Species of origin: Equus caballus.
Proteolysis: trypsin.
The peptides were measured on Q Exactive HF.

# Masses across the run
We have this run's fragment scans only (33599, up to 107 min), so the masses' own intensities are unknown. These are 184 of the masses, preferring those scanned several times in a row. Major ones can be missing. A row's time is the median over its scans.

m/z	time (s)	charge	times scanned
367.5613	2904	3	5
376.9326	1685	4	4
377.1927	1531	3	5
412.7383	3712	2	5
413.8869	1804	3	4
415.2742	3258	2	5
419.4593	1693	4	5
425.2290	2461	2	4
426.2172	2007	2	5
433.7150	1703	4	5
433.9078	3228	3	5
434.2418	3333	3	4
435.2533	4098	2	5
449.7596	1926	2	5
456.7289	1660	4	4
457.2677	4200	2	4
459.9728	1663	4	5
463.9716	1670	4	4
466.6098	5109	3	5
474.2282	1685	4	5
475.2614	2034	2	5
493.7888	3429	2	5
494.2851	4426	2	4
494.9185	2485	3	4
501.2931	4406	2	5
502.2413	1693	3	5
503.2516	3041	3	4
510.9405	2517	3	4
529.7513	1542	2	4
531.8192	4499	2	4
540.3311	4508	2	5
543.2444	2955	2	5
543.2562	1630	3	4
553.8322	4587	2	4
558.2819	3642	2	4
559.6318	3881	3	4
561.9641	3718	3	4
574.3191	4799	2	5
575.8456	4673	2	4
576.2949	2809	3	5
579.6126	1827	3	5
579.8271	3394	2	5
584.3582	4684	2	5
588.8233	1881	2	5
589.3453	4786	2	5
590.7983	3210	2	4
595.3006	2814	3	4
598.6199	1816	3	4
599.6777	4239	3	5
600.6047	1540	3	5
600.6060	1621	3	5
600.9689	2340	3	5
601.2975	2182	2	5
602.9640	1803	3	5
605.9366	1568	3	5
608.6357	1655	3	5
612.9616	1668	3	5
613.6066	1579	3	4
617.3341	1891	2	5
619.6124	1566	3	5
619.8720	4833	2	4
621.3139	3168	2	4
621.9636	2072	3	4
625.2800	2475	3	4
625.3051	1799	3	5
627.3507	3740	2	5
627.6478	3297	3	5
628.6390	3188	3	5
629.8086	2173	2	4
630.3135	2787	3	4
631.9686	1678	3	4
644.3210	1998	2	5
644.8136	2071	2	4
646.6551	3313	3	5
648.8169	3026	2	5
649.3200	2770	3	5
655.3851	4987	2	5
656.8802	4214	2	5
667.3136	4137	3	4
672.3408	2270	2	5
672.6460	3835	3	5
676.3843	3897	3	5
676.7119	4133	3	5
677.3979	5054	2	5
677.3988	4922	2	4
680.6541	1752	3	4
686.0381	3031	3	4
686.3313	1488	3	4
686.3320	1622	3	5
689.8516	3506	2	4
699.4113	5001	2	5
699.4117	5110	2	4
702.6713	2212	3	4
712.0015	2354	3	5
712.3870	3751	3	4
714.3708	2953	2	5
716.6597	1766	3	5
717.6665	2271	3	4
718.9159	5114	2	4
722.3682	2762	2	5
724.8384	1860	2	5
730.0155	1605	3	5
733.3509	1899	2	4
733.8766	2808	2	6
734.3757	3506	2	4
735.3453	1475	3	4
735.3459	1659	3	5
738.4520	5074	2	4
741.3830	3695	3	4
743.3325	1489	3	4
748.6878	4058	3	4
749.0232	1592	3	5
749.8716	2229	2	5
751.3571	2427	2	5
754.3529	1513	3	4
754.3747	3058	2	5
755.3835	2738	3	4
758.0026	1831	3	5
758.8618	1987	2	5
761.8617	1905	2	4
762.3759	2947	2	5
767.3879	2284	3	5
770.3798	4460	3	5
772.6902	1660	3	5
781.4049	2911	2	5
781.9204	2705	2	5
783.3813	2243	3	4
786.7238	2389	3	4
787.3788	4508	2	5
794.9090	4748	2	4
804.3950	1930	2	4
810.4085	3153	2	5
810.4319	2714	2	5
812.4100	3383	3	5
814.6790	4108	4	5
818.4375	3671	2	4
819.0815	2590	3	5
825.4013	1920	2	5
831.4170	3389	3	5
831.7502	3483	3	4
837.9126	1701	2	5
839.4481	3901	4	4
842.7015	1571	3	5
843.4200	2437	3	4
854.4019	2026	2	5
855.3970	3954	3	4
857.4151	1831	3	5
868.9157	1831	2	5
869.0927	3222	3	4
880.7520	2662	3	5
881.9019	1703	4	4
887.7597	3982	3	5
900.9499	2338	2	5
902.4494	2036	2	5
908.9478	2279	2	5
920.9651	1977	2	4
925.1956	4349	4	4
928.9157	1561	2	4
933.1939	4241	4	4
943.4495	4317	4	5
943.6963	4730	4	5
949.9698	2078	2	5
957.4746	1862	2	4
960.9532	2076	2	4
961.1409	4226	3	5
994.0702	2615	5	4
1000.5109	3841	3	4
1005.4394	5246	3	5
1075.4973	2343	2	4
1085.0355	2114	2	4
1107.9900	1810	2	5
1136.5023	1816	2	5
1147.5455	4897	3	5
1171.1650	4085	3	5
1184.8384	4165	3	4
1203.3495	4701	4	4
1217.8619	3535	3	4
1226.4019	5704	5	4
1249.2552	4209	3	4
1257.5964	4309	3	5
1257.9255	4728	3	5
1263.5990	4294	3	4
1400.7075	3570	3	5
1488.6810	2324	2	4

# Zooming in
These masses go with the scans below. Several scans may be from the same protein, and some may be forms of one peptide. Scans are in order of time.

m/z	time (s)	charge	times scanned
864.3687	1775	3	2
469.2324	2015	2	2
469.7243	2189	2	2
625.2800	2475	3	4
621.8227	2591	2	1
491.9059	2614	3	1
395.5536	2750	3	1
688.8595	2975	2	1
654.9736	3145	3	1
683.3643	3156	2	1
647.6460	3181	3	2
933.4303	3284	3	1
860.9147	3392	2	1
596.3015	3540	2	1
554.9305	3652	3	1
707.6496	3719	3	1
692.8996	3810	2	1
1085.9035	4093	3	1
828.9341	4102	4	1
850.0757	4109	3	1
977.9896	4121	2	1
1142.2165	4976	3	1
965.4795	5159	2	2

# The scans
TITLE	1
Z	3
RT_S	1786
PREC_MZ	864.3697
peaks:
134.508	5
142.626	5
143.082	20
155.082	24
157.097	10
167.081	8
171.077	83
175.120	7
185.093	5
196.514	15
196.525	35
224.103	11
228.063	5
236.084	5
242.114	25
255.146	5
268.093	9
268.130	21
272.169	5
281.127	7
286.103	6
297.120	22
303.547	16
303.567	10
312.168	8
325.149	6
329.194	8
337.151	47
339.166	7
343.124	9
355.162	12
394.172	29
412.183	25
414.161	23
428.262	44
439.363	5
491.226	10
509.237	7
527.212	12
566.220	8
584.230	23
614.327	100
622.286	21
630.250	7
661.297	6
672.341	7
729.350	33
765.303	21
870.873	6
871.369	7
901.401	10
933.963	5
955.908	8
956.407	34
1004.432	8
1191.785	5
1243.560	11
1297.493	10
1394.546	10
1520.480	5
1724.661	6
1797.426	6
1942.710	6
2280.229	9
Best hit: GDP[Oxidation]GPSGPP[Oxidation]GPP[Oxidation]GDDGERGDDGEVGPR (medium)
Protein: Collagen type V alpha 1 chain (COL5A1, A0A5F5PRZ7), if the peptide is right
Fragment annotation:
| m/z | ion |
|---|---|
| 175.120 | y1 |
| 224.103 | GPS-H2O internal |
| 242.114 | GPS internal |
| 255.146 | y2-NH3 |
| 268.093 | b3-H2O |
| 268.130 | P[Oxidation]GP internal |
| 272.169 | y2 |
| 286.103 | b3 |
| 312.168 | y3-NH3 |
| 325.149 | GPP[Oxidation]G internal |
| 329.194 | y3 |
| 339.166 | PSGP internal |
| 343.124 | b4 |
| 355.162 | P[Oxidation]GPS internal |
| 412.183 | P[Oxidation]GPSG internal |
| 428.262 | y4 |
| 509.237 | P[Oxidation]GPSGP internal |
| 527.212 | b6 |
| 566.220 | b7-H2O |
| 584.230 | b7 |
| 614.327 | y6 |
| 622.286 | y12 2+ |
| 729.350 | y7 |
| 870.873 | y17 2+ |
| 871.369 | y17 2+ 13C |
| 901.401 | y9 |
| 955.908 | y19 2+ |
| 1004.432 | y20 2+ |
| 1243.560 | y12 |

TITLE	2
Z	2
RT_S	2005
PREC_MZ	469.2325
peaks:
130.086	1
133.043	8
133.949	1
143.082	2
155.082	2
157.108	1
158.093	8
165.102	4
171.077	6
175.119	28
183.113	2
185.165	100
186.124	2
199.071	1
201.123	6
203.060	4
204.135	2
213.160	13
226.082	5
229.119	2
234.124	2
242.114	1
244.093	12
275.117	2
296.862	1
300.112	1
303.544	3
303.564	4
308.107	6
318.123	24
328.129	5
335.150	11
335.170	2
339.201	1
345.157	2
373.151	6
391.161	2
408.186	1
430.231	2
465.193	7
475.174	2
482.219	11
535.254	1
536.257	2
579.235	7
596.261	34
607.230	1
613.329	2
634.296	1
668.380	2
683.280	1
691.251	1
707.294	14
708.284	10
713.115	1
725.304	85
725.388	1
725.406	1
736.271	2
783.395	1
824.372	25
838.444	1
Best hit: LVENFC[Carbamidomethyl]R (high)
Protein: Prothrombin (F2, F7BFJ1)
Fragment annotation:
| m/z | ion |
|---|---|
| 133.043 | imm(C(cam)) |
| 157.108 | y1-H2O |
| 158.093 | y1-NH3 |
| 175.119 | y1 |
| 185.165 | a2 |
| 201.123 | VE-CO internal |
| 213.160 | b2 |
| 226.082 | EN-H2O internal |
| 229.119 | VE internal |
| 244.093 | EN internal |
| 308.107 | FC[Carbamidomethyl] internal |
| 318.123 | y2-NH3 |
| 335.150 | y2 |
| 373.151 | ENF-H2O internal |
| 391.161 | ENF internal |
| 465.193 | y3-NH3 |
| 482.219 | y3 |
| 579.235 | y4-NH3 |
| 596.261 | y4 |
| 707.294 | y5-H2O |
| 708.284 | y5-NH3 |
| 725.304 | y5 |
| 824.372 | y6 |

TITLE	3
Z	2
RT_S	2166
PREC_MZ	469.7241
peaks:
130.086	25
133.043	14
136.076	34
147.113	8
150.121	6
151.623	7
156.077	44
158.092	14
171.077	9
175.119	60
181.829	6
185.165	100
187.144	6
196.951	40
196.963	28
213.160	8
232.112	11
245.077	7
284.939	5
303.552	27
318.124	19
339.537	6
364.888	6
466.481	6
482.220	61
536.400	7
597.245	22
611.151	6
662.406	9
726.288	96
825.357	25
Against scan 2, this peptide measures about 0.98 Da heavier. The peaks in common include that scan's b2, y1 and y3. Shifted by that mass: that scan's y4 to 597.245, y5 to 726.288, y6 to 825.357.
Best hit: LVEN[Deamidated]FC[Carbamidomethyl]R (high)
Protein: Prothrombin (F2, F7BFJ1)
Fragment annotation:
| m/z | ion |
|---|---|
| 133.043 | imm(C(cam)) |
| 158.092 | y1-NH3 |
| 175.119 | y1 |
| 185.165 | a2 |
| 213.160 | b2 |
| 245.077 | EN[Deamidated] internal |
| 318.124 | y2-NH3 |
| 482.220 | y3 |
| 597.245 | y4 |
| 726.288 | y5 |
| 825.357 | y6 |

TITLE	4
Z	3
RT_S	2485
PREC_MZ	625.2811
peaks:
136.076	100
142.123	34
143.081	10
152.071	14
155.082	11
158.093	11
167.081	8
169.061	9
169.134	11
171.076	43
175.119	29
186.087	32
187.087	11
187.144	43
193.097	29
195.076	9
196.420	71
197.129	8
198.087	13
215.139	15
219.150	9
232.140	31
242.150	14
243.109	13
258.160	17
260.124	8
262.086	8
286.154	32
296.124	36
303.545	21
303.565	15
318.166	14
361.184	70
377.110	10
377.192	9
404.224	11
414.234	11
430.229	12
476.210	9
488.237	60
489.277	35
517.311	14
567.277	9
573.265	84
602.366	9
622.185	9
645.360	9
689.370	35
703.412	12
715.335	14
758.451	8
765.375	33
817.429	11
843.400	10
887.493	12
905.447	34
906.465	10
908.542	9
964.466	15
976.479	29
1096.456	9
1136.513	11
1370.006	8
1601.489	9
Best hit: ITDNM[Oxidation]FC[Carbamidomethyl]AGFKPDEGR (high)
Protein: Prothrombin (F2, F7BFJ1)
Fragment annotation:
| m/z | ion |
|---|---|
| 158.093 | y1-NH3 |
| 175.119 | y1 |
| 187.144 | a2 |
| 197.129 | b2-H2O |
| 215.139 | b2 |
| 232.140 | y2 |
| 361.184 | y3 |
| 377.110 | DNM[Oxidation] internal |
| 476.210 | y4 |
| 573.265 | y5 |
| 905.447 | y8 |
| 976.479 | y9 |
| 1136.513 | y10 |

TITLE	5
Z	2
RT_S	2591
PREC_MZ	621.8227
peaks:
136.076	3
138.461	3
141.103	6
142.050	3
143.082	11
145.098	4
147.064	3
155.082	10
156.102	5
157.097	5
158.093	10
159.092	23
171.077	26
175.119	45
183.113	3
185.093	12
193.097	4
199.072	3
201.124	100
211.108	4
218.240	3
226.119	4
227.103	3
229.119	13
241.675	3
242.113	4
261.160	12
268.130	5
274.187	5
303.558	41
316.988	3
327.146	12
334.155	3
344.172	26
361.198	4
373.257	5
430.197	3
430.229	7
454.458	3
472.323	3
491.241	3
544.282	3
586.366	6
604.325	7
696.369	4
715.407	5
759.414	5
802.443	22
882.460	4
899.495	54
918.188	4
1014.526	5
Best hit: DIDPSENVVVR (high)
Protein: Phosphate regulating endopeptidase X-linked (PHEX, F6ZQA0)
Fragment annotation:
| m/z | ion |
|---|---|
| 157.097 | PS-CO internal |
| 158.093 | y1-NH3 |
| 175.119 | y1 |
| 185.093 | PS internal |
| 201.124 | a2 |
| 211.108 | b2-H2O |
| 229.119 | b2 |
| 274.187 | y2 |
| 373.257 | y3 |
| 472.323 | y4 |
| 586.366 | y5 |
| 715.407 | y6 |
| 802.443 | y7 |
| 882.460 | y8-NH3 |
| 899.495 | y8 |
| 1014.526 | y9 |

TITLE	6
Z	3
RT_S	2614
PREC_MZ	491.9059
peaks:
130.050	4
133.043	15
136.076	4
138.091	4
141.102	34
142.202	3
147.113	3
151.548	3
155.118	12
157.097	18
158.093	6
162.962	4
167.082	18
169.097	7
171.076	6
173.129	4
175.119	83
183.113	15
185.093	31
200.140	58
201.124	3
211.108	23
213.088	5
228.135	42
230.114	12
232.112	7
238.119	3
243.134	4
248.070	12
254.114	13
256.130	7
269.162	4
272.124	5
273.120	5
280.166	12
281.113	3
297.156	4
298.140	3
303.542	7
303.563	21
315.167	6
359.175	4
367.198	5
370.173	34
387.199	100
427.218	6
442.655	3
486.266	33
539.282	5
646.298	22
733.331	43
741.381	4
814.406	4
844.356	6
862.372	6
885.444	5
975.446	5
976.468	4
Best hit: NLSPSLESC[Carbamidomethyl]VPDR (high)
Protein: Prothrombin (F2, F7BFJ1)
Fragment annotation:
| m/z | ion |
|---|---|
| 133.043 | imm(C(cam)) |
| 157.097 | SP-CO internal |
| 158.093 | y1-NH3 |
| 167.082 | SP-H2O internal |
| 173.129 | LS-CO internal |
| 175.119 | y1 |
| 183.113 | LS-H2O internal |
| 185.093 | SP internal |
| 200.140 | a2 |
| 201.124 | LS internal |
| 211.108 | b2-NH3 |
| 213.088 | PD internal |
| 228.135 | b2 |
| 243.134 | LE internal |
| 248.070 | SC[Carbamidomethyl] internal |
| 254.114 | SPS-H2O internal |
| 272.124 | SPS internal |
| 273.120 | y2-NH3 |
| 297.156 | b3-H2O |
| 298.140 | b3-NH3 |
| 315.167 | b3 |
| 370.173 | y3-NH3 |
| 387.199 | y3 |
| 427.218 | PSLE internal |
| 486.266 | y4 |
| 646.298 | y5 |
| 733.331 | y6 |
| 741.381 | b7 |
| 844.356 | y7-H2O |
| 862.372 | y7 |

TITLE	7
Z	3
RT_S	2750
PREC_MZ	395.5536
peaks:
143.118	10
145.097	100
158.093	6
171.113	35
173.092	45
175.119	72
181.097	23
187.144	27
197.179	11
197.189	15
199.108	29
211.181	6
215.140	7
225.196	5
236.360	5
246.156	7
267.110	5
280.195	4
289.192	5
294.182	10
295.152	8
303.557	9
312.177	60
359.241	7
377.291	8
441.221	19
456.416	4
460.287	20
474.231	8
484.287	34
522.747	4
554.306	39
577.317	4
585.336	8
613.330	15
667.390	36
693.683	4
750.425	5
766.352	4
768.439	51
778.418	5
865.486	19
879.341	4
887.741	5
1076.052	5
Best hit: TAFPTLLEHR (high)
Protein: Carboxypeptidase Z (CPZ, A0A9L0SDZ5)
Fragment annotation:
| m/z | ion |
|---|---|
| 145.097 | a2 |
| 158.093 | y1-NH3 |
| 171.113 | PT-CO internal |
| 173.092 | b2 |
| 175.119 | y1 |
| 181.097 | PT-H2O internal |
| 187.144 | TL-CO internal |
| 199.108 | PT internal |
| 215.140 | TL internal |
| 267.110 | EH internal |
| 295.152 | y2-NH3 |
| 312.177 | y2 |
| 441.221 | y3 |
| 554.306 | y4 |
| 613.330 | b6-H2O |
| 667.390 | y5 |
| 750.425 | y6-H2O |
| 768.439 | y6 |
| 865.486 | y7 |

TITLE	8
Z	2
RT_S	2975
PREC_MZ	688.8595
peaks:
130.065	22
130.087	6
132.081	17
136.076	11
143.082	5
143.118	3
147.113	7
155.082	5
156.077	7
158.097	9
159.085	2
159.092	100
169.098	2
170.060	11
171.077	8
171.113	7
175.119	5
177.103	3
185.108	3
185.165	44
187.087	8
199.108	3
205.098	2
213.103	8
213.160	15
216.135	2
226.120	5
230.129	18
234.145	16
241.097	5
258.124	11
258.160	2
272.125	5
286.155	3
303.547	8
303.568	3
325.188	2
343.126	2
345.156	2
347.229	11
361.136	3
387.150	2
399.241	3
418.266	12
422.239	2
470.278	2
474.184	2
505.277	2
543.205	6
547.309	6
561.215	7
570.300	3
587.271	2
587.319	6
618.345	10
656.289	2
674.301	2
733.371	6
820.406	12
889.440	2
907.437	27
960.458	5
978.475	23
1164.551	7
Best hit: LVWASSDAEALSK (high)
Protein: Prothrombin (F2, F7BFJ1)
Fragment annotation:
| m/z | ion |
|---|---|
| 130.087 | y1-NH3 |
| 147.113 | y1 |
| 159.092 | imm(W) |
| 185.165 | a2 |
| 213.160 | b2 |
| 216.135 | y2-H2O |
| 230.129 | WA-CO internal |
| 234.145 | y2 |
| 258.124 | WA internal |
| 258.160 | VW-CO internal |
| 272.125 | AEA internal |
| 286.155 | VW internal |
| 345.156 | WAS internal |
| 347.229 | y3 |
| 361.136 | ASSD internal |
| 387.150 | DAEA internal |
| 399.241 | b3 |
| 418.266 | y4 |
| 470.278 | b4 |
| 547.309 | y5 |
| 618.345 | y6 |
| 733.371 | y7 |
| 820.406 | y8 |
| 907.437 | y9 |
| 960.458 | y10-H2O |
| 978.475 | y10 |
| 1164.551 | y11 |

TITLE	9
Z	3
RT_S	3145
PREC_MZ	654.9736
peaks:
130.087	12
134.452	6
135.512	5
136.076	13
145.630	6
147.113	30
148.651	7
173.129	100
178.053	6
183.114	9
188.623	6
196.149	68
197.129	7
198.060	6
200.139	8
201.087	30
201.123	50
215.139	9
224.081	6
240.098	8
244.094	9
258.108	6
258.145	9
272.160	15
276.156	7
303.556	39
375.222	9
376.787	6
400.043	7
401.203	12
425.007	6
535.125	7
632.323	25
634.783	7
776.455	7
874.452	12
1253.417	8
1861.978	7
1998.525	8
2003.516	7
Best hit: SLAELGDC[Carbamidomethyl]NEELEQVEK (high)
Protein: Spondin-1 (SPON1, A0A9L0RRE8)
Fragment annotation:
| m/z | ion |
|---|---|
| 130.087 | y1-NH3 |
| 147.113 | y1 |
| 173.129 | a2 |
| 183.114 | b2-H2O |
| 201.087 | AE internal |
| 201.123 | b2 |
| 240.098 | EQ-H2O internal |
| 244.094 | NE internal |
| 258.108 | EQ internal |
| 258.145 | y2-H2O |
| 272.160 | b3 |
| 276.156 | y2 |
| 375.222 | y3 |
| 401.203 | b4 |
| 632.323 | y5 |
| 874.452 | y7 |

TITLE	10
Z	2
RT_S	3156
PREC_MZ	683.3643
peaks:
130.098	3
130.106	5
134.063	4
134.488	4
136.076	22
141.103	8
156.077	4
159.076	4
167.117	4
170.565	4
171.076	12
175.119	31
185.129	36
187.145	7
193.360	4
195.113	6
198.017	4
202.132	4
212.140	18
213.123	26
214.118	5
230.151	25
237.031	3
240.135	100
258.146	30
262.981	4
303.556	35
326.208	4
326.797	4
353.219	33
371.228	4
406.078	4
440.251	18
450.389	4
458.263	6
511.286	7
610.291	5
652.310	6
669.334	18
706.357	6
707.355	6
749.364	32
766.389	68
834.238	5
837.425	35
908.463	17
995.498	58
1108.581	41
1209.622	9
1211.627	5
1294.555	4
Best hit: [Carbamidomethyl]-VTLSAAPPSYFR (fairly high)
Protein: Spondin-1 (SPON1, A0A9L0RRE8)
Fragment annotation:
| m/z | ion |
|---|---|
| 136.076 | imm(Y) |
| 159.076 | SA internal |
| 167.117 | PP-CO internal |
| 175.119 | y1 |
| 195.113 | PP internal |
| 230.151 | a2 |
| 240.135 | b2-H2O |
| 258.146 | b2 |
| 353.219 | b3-H2O |
| 371.228 | b3 |
| 440.251 | b4-H2O |
| 458.263 | b4 |
| 511.286 | b5-H2O |
| 652.310 | y5-NH3 |
| 669.334 | y5 |
| 749.364 | y6-NH3 |
| 766.389 | y6 |
| 837.425 | y7 |
| 908.463 | y8 |
| 995.498 | y9 |
| 1108.581 | y10 |
| 1209.622 | y11 |

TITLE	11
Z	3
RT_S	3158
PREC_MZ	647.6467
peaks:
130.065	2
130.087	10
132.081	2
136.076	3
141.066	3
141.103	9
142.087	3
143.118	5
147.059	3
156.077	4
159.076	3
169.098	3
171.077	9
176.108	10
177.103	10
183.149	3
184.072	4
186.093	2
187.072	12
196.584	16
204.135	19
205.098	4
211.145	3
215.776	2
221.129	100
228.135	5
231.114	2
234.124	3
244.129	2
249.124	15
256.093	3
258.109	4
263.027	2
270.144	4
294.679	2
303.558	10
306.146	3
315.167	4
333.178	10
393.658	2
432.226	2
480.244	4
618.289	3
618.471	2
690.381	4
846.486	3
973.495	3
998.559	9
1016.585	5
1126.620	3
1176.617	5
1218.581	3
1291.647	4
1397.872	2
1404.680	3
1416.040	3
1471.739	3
Best hit: TFGSGEADC[Carbamidomethyl]GLRPLFE[Carbamidomethyl]K (low); or TFGSGEADC[Carbamidomethyl]GLRPLFEK[Carbamidomethyl] (very low)
The site of the modification is ambiguous.
Protein: Prothrombin (F2, F7BFJ1), if the peptide is right
Fragment annotation for the leading candidate:
| m/z | ion |
|---|---|
| 130.087 | y1-NH3 |
| 159.076 | GE-CO internal |
| 177.103 | FG-CO internal |
| 183.149 | PL-CO internal |
| 187.072 | GE internal |
| 205.098 | FG internal |
| 211.145 | PL internal |
| 221.129 | a2 |
| 231.114 | b2-H2O |
| 249.124 | b2 |
| 258.109 | GEA internal |
| 306.146 | b3 |
| 315.167 | y2-H2O |
| 333.178 | y2 |
| 480.244 | y3 |
| 690.381 | y5 |
| 846.486 | y6 |
| 1016.585 | y8 |
| 1176.617 | y9 |
| 1291.647 | y10 |

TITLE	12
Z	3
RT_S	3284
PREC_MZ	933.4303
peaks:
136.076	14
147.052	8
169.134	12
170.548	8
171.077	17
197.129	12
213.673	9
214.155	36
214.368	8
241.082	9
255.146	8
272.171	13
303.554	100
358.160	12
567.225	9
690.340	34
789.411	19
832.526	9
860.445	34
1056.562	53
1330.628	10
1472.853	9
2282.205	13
Best hit: QIIDEEETQFM[Oxidation]SNC[Carbamidomethyl]PVAVTESTPR selected as M+1 (fairly high)
Protein: Spondin-1 (SPON1, A0A9L0RRE8)
Fragment annotation:
| m/z | ion |
|---|---|
| 169.134 | PV-CO internal |
| 197.129 | PV internal |
| 214.155 | a2 |
| 255.146 | y2-NH3 |
| 272.171 | y2 |
| 358.160 | IDE internal |
| 690.340 | y6 |
| 789.411 | y7 |
| 860.445 | y8 |
| 1056.562 | y10 |
| 1330.628 | y12 |

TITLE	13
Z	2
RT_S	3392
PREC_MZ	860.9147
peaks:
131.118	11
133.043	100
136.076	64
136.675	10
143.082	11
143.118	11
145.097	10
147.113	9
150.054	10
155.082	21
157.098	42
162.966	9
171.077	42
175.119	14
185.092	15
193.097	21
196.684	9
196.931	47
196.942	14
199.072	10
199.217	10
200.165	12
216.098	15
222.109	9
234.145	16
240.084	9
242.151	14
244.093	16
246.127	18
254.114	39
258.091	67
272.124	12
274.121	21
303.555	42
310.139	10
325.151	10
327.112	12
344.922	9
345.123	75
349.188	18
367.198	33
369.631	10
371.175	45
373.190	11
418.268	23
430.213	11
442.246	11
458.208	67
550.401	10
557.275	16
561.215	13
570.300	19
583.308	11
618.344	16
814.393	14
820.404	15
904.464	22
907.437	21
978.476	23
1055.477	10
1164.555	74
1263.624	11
Relative to scan 8, the neutral mass is about 344.11 Da heavier. The peaks in common include scan 8's y1, y2, y4, y6, y8, y9, y10 and y11. Shifted by that mass: that scan's b2 to 557.275 (b5 here), b4 to 814.393 (b7 here).
Best hit: SPC[Carbamidomethyl]LVWASSDAEALSK (high)
Protein: Prothrombin (F2, F7BFJ1)
Fragment annotation:
| m/z | ion |
|---|---|
| 133.043 | imm(C(cam)) |
| 147.113 | y1 |
| 157.098 | a2 |
| 185.092 | b2 |
| 234.145 | y2 |
| 254.114 | AEA-H2O internal |
| 272.124 | AEA internal |
| 327.112 | b3-H2O |
| 345.123 | b3 |
| 371.175 | PC[Carbamidomethyl]L internal |
| 373.190 | C[Carbamidomethyl]LV internal |
| 418.268 | y4 |
| 430.213 | a4 |
| 458.208 | b4 |
| 557.275 | b5 |
| 618.344 | y6 |
| 814.393 | b7 |
| 820.404 | y8 |
| 907.437 | y9 |
| 978.476 | y10 |
| 1164.555 | y11 |
| 1263.624 | y12 |

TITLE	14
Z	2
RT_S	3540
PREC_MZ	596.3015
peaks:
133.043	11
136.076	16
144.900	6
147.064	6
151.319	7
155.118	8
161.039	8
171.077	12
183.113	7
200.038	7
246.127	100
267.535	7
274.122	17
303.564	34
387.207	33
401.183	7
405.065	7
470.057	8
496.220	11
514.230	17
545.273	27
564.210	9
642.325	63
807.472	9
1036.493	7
Best hit: C[Carbamidomethyl]LLYPPWDK (high)
Protein: Prothrombin (F2, F7BFJ1)
Fragment annotation:
| m/z | ion |
|---|---|
| 133.043 | a1 |
| 136.076 | imm(Y) |
| 246.127 | a2 |
| 274.122 | b2 |
| 387.207 | b3 |
| 496.220 | PPWD internal |
| 545.273 | y4 |
| 642.325 | y5 |

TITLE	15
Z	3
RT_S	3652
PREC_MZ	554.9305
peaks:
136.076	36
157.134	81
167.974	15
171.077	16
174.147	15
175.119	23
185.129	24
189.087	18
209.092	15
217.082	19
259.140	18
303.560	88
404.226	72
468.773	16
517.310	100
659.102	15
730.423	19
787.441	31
Best hit: FSESDYFGNVLQTR (fairly high)
Protein: Phosphate regulating endopeptidase X-linked (PHEX, F6ZQA0)
Fragment annotation:
| m/z | ion |
|---|---|
| 136.076 | imm(Y) |
| 175.119 | y1 |
| 189.087 | SE-CO internal |
| 217.082 | SE internal |
| 259.140 | y2-NH3 |
| 404.226 | y3 |
| 517.310 | y4 |
| 730.423 | y6 |
| 787.441 | y7 |

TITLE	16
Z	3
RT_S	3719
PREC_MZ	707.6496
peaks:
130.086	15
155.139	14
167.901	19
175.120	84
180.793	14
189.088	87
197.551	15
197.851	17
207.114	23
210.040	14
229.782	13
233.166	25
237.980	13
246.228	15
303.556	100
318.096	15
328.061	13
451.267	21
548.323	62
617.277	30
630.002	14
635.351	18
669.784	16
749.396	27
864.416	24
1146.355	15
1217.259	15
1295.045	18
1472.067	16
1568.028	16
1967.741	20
Best hit: FLGSNDEEMSFDNSPYIR (fairly high)
Protein: Collagen type V alpha 1 chain (COL5A1, A0A5F5PRZ7)
Fragment annotation:
| m/z | ion |
|---|---|
| 175.120 | y1 |
| 233.166 | a2 |
| 451.267 | y3 |
| 548.323 | y4 |
| 635.351 | y5 |
| 749.396 | y6 |
| 864.416 | y7 |

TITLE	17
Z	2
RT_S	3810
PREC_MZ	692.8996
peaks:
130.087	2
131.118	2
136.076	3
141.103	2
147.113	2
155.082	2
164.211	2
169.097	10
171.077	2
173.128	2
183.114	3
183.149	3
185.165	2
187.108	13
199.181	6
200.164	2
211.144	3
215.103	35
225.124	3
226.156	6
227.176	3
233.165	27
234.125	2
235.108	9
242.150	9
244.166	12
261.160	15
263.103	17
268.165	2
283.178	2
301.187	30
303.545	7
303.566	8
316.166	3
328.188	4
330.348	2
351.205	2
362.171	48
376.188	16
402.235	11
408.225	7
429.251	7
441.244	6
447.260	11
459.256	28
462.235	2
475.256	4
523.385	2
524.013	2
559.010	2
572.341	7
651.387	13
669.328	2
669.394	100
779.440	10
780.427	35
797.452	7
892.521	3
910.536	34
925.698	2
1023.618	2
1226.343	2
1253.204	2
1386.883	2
Best hit: VDFILQPLGTGPK (high)
Protein: Carboxypeptidase Z (CPZ, A0A9L0SDZ5)
Fragment annotation:
| m/z | ion |
|---|---|
| 130.087 | y1-NH3 |
| 147.113 | y1 |
| 155.082 | GP internal |
| 183.149 | PL-CO internal |
| 187.108 | a2 |
| 199.181 | IL-CO internal |
| 211.144 | PL internal |
| 215.103 | b2 |
| 226.156 | y2-H2O |
| 227.176 | IL internal |
| 233.165 | FI-CO internal |
| 235.108 | DF-CO internal |
| 242.150 | LQ internal |
| 244.166 | y2 |
| 261.160 | FI internal |
| 263.103 | DF internal |
| 268.165 | PLG internal |
| 283.178 | y3-H2O |
| 301.187 | y3 |
| 362.171 | b3 |
| 376.188 | DFI internal |
| 402.235 | y4 |
| 441.244 | y5-H2O |
| 447.260 | y9-NH3 2+ |
| 459.256 | y5 |
| 475.256 | b4 |
| 572.341 | y6 |
| 651.387 | y7-H2O |
| 669.394 | y7 |
| 779.440 | y8-H2O |
| 780.427 | y8-NH3 |
| 797.452 | y8 |
| 892.521 | y9-H2O |
| 910.536 | y9 |
| 1023.618 | y10 |

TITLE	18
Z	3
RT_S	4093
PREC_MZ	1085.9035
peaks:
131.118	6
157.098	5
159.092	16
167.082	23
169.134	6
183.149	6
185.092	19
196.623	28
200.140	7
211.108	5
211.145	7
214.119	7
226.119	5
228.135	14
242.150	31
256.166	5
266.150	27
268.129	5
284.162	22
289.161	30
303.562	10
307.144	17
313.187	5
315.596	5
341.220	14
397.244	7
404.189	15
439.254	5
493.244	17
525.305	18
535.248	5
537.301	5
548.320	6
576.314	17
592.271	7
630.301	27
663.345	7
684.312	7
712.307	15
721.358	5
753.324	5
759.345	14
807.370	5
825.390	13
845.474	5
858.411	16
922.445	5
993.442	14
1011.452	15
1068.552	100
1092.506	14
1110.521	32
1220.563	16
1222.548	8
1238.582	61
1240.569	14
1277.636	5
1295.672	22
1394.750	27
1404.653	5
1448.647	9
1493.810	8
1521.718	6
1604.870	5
Best hit: ETWTGHIGEVQPSVLQVVNLPIVEHSVC[Carbamidomethyl]K (high)
Protein: Prothrombin (F2, F7BFJ1)
Fragment annotation:
| m/z | ion |
|---|---|
| 157.098 | PS-CO internal |
| 159.092 | imm(W) |
| 167.082 | PS-H2O internal |
| 183.149 | LP-CO internal |
| 185.092 | PS internal |
| 200.140 | VQ-CO internal |
| 211.145 | LP internal |
| 214.119 | VN internal |
| 226.119 | QP internal |
| 228.135 | VQ internal |
| 242.150 | LQ internal |
| 266.150 | PSV-H2O internal |
| 284.162 | PSV internal |
| 307.144 | y2 |
| 313.187 | VVN internal |
| 341.220 | VLQ internal |
| 397.244 | PSVL internal |
| 404.189 | b7-H2O 2+ |
| 439.254 | PIVE internal |
| 493.244 | y4 |
| 525.305 | PSVLQ internal |
| 576.314 | PIVEH internal |
| 630.301 | y5 |
| 663.345 | PIVEHS internal |
| 684.312 | a6 |
| 712.307 | b6 |
| 759.345 | y6 |
| 807.370 | b7-H2O |
| 825.390 | b7 |
| 858.411 | y7 |
| 993.442 | b9-H2O |
| 1011.452 | b9 |
| 1068.552 | y9 |
| 1092.506 | b10-H2O |
| 1110.521 | b10 |
| 1220.563 | b11-H2O |
| 1238.582 | b11 |
| 1295.672 | y11 |
| 1394.750 | y12 |
| 1404.653 | b13-H2O |
| 1493.810 | y13 |
| 1521.718 | b14 |

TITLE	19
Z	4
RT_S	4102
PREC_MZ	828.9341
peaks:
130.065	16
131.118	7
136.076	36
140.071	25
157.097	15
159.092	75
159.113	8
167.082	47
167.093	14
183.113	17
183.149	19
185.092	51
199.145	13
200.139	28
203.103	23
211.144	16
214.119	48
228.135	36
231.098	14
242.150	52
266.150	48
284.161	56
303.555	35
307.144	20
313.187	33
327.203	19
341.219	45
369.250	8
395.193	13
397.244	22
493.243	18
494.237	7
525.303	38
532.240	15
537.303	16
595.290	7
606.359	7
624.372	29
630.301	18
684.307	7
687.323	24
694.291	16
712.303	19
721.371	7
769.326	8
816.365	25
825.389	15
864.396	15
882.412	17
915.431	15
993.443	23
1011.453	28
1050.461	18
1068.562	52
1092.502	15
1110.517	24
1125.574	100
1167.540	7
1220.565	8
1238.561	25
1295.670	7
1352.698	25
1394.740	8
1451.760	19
Against scan 18, the neutral mass is about 57.02 Da heavier. The peaks in common include that scan's b6, b7, b9, b10, b11, y2 and y4. Shifted by that mass: scan 18's y5 to 687.323, y6 to 816.365, y7 to 915.431, y9 to 1125.574, y11 to 1352.698.
Best hit: ETWTGHIGEVQPSVLQVVNLPIVEH[Carbamidomethyl]SVC[Carbamidomethyl]K (low); or ETWTGHIGEVQPSVLQVVNLPIVE[Carbamidomethyl]HSVC[Carbamidomethyl]K (very low)
The site of the modification is ambiguous.
Protein: Prothrombin (F2, F7BFJ1), if the peptide is right
Fragment annotation for the leading candidate:
| m/z | ion |
|---|---|
| 159.092 | imm(W) |
| 203.103 | a2 |
| 231.098 | b2 |
| 266.150 | PSV-H2O internal |
| 284.161 | PSV internal |
| 307.144 | y2 |
| 313.187 | VVN internal |
| 327.203 | QVV internal |
| 341.219 | VLQ internal |
| 397.244 | PSVL internal |
| 493.243 | y4 |
| 525.303 | PSVLQ internal |
| 624.372 | PSVLQV internal |
| 684.307 | a6 |
| 687.323 | y5 |
| 694.291 | b6-H2O |
| 712.303 | b6 |
| 816.365 | y6 |
| 825.389 | b7 |
| 864.396 | b8-H2O |
| 882.412 | b8 |
| 915.431 | y7 |
| 993.443 | b9-H2O |
| 1011.453 | b9 |
| 1092.502 | b10-H2O |
| 1110.517 | b10 |
| 1125.574 | y9 |
| 1220.565 | b11-H2O |
| 1238.561 | b11 |
| 1352.698 | y11 |
| 1451.760 | y12 |

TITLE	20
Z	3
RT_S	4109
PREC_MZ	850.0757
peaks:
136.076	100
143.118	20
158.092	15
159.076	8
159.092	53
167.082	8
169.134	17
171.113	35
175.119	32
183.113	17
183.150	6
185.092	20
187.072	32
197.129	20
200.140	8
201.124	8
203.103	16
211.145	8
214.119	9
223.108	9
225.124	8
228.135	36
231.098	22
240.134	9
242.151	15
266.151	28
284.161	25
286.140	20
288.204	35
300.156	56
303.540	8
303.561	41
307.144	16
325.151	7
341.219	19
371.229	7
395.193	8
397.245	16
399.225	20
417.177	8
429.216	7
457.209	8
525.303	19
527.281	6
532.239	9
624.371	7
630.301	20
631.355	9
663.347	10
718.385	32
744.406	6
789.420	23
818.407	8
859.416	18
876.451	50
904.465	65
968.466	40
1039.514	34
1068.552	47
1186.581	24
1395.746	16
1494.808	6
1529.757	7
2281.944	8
Best hit: TEWFTNPTTVNAFYSASTNQIR (fairly high)
Protein: Phosphate regulating endopeptidase X-linked (PHEX, F6ZQA0)
Fragment annotation:
| m/z | ion |
|---|---|
| 136.076 | imm(Y) |
| 158.092 | y1-NH3 |
| 159.092 | imm(W) |
| 175.119 | y1 |
| 203.103 | a2 |
| 231.098 | b2 |
| 288.204 | y2 |
| 300.156 | PTT internal |
| 399.225 | PTTV internal |
| 417.177 | b3 |
| 631.355 | y5 |
| 718.385 | y6 |
| 789.420 | y7 |
| 859.416 | y8-NH3 |
| 876.451 | y8 |
| 1039.514 | y9 |
| 1186.581 | y10 |

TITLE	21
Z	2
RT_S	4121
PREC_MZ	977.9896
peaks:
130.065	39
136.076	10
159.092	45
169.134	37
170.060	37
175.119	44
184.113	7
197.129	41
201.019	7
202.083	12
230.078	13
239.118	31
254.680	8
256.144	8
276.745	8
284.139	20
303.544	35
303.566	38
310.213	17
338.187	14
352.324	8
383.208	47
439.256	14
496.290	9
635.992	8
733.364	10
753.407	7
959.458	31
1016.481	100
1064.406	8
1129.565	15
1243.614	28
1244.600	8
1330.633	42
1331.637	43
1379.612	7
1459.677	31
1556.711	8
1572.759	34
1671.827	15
Best hit: WPVLESNIGPEGVWSER (high)
Protein: Phosphate regulating endopeptidase X-linked (PHEX, F6ZQA0)
Fragment annotation:
| m/z | ion |
|---|---|
| 159.092 | imm(W) |
| 169.134 | PV-CO internal |
| 175.119 | y1 |
| 197.129 | PV internal |
| 202.083 | SN internal |
| 256.144 | a2 |
| 284.139 | b2 |
| 310.213 | PVL internal |
| 383.208 | b3 |
| 439.256 | PVLE internal |
| 496.290 | b4 |
| 733.364 | y6 |
| 959.458 | y8 |
| 1016.481 | y9 |
| 1129.565 | y10 |
| 1243.614 | y11 |
| 1330.633 | y12 |
| 1331.637 | y12 13C |
| 1459.677 | y13 |
| 1572.759 | y14 |
| 1671.827 | y15 |

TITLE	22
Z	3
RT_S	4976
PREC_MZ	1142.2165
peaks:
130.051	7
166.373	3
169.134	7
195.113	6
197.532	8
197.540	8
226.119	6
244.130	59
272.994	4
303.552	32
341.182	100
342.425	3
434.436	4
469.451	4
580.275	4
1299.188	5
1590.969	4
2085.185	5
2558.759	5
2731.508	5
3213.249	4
Best hit: no reliable match

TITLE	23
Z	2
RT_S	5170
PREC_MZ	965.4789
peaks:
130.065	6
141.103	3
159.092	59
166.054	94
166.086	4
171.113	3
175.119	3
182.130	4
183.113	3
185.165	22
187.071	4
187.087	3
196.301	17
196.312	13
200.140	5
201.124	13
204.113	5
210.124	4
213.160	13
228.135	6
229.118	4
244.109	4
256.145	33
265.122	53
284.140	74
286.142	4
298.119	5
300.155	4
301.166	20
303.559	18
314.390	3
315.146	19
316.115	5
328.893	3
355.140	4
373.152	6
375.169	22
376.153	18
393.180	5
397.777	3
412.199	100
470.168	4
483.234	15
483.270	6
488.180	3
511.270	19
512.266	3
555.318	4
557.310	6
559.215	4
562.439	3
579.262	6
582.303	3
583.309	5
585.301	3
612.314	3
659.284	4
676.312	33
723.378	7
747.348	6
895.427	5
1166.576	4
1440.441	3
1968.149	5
Best hit: IVEGWDAELGLAPWQVM[Oxidation] (high)
Protein: Prothrombin (F2, F7BFJ1)
Fragment annotation:
| m/z | ion |
|---|---|
| 159.092 | imm(W) |
| 166.054 | y1 |
| 185.165 | a2 |
| 201.124 | y2-CH4SO |
| 213.160 | b2 |
| 265.122 | y2 |
| 286.142 | VEG internal |
| 300.155 | ELG internal |
| 316.115 | DAE internal |
| 355.140 | EGW-H2O internal |
| 373.152 | EGW internal |
| 375.169 | y3-H2O |
| 376.153 | y3-NH3 |
| 393.180 | y3 |
| 412.199 | PWQ internal |
| 483.234 | APWQ internal |
| 488.180 | EGWD internal |
| 511.270 | PWQV internal |
| 557.310 | a5 |
| 579.262 | y4 |
| 585.301 | b5 |
| 612.314 | y5-CH4SO |
| 659.284 | y5-NH3 |
| 676.312 | y5 |
| 747.348 | y6 |

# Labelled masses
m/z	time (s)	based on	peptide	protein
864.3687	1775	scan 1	GDP[Oxidation]GPSGPP[Oxidation]GPP[Oxidation]GDDGERGDDGEVGPR (uncertain)	COL5A1, if the peptide is right
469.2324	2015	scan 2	LVENFC[Carbamidomethyl]R	Prothrombin (F7BFJ1)
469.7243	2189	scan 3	LVEN[Deamidated]FC[Carbamidomethyl]R	Prothrombin (F7BFJ1)
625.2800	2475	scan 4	ITDNM[Oxidation]FC[Carbamidomethyl]AGFKPDEGR	Prothrombin (F7BFJ1)
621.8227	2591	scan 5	DIDPSENVVVR	PHEX
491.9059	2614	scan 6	NLSPSLESC[Carbamidomethyl]VPDR	Prothrombin (F7BFJ1)
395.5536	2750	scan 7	TAFPTLLEHR	CPZ
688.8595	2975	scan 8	LVWASSDAEALSK	Prothrombin (F7BFJ1)
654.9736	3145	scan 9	SLAELGDC[Carbamidomethyl]NEELEQVEK	SPON1
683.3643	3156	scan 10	[Carbamidomethyl]-VTLSAAPPSYFR	SPON1
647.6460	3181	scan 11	TFGSGEADC[Carbamidomethyl]GLRPLFE[Carbamidomethyl]K (only a guess)	Prothrombin (F7BFJ1), if the peptide is right
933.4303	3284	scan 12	QIIDEEETQFM[Oxidation]SNC[Carbamidomethyl]PVAVTESTPR selected as M+1	SPON1
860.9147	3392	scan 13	SPC[Carbamidomethyl]LVWASSDAEALSK	Prothrombin (F7BFJ1)
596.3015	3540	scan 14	C[Carbamidomethyl]LLYPPWDK	Prothrombin (F7BFJ1)
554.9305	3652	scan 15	FSESDYFGNVLQTR	PHEX
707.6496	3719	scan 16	FLGSNDEEMSFDNSPYIR	COL5A1
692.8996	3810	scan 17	VDFILQPLGTGPK	CPZ
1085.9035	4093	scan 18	ETWTGHIGEVQPSVLQVVNLPIVEHSVC[Carbamidomethyl]K	Prothrombin (F7BFJ1)
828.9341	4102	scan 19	ETWTGHIGEVQPSVLQVVNLPIVEH[Carbamidomethyl]SVC[Carbamidomethyl]K (uncertain)	Prothrombin (F7BFJ1), if the peptide is right
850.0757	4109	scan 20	TEWFTNPTTVNAFYSASTNQIR	PHEX
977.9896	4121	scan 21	WPVLESNIGPEGVWSER	PHEX
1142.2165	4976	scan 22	unknown	-
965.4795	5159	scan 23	IVEGWDAELGLAPWQVM[Oxidation]	Prothrombin (F7BFJ1)

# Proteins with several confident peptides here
- Scans 2, 3, 4, 6, 8, 13, 14, 18 and 23: 8 peptides of Prothrombin (F2, F7BFJ1). These scans cover residues 205-217, 232-247, 257-263, 364-380, 407-415, 509-537 and 544-559 of its 622 residues. Scans 11 and 19 may belong here too.
- Scans 5, 15, 20 and 21: 4 peptides of Phosphate regulating endopeptidase X-linked (PHEX, F6ZQA0). These scans cover residues 167-183, 332-342, 497-510 and 528-549 of its 749 residues.
- Scans 7 and 17: 2 peptides of Carboxypeptidase Z (CPZ, A0A9L0SDZ5). These scans cover residues 59-68 and 577-589 of its 656 residues.
- Scans 9, 10 and 12: 3 peptides of Spondin-1 (SPON1, A0A9L0RRE8). These scans cover residues 80-91, 115-138 and 582-598 of its 746 residues.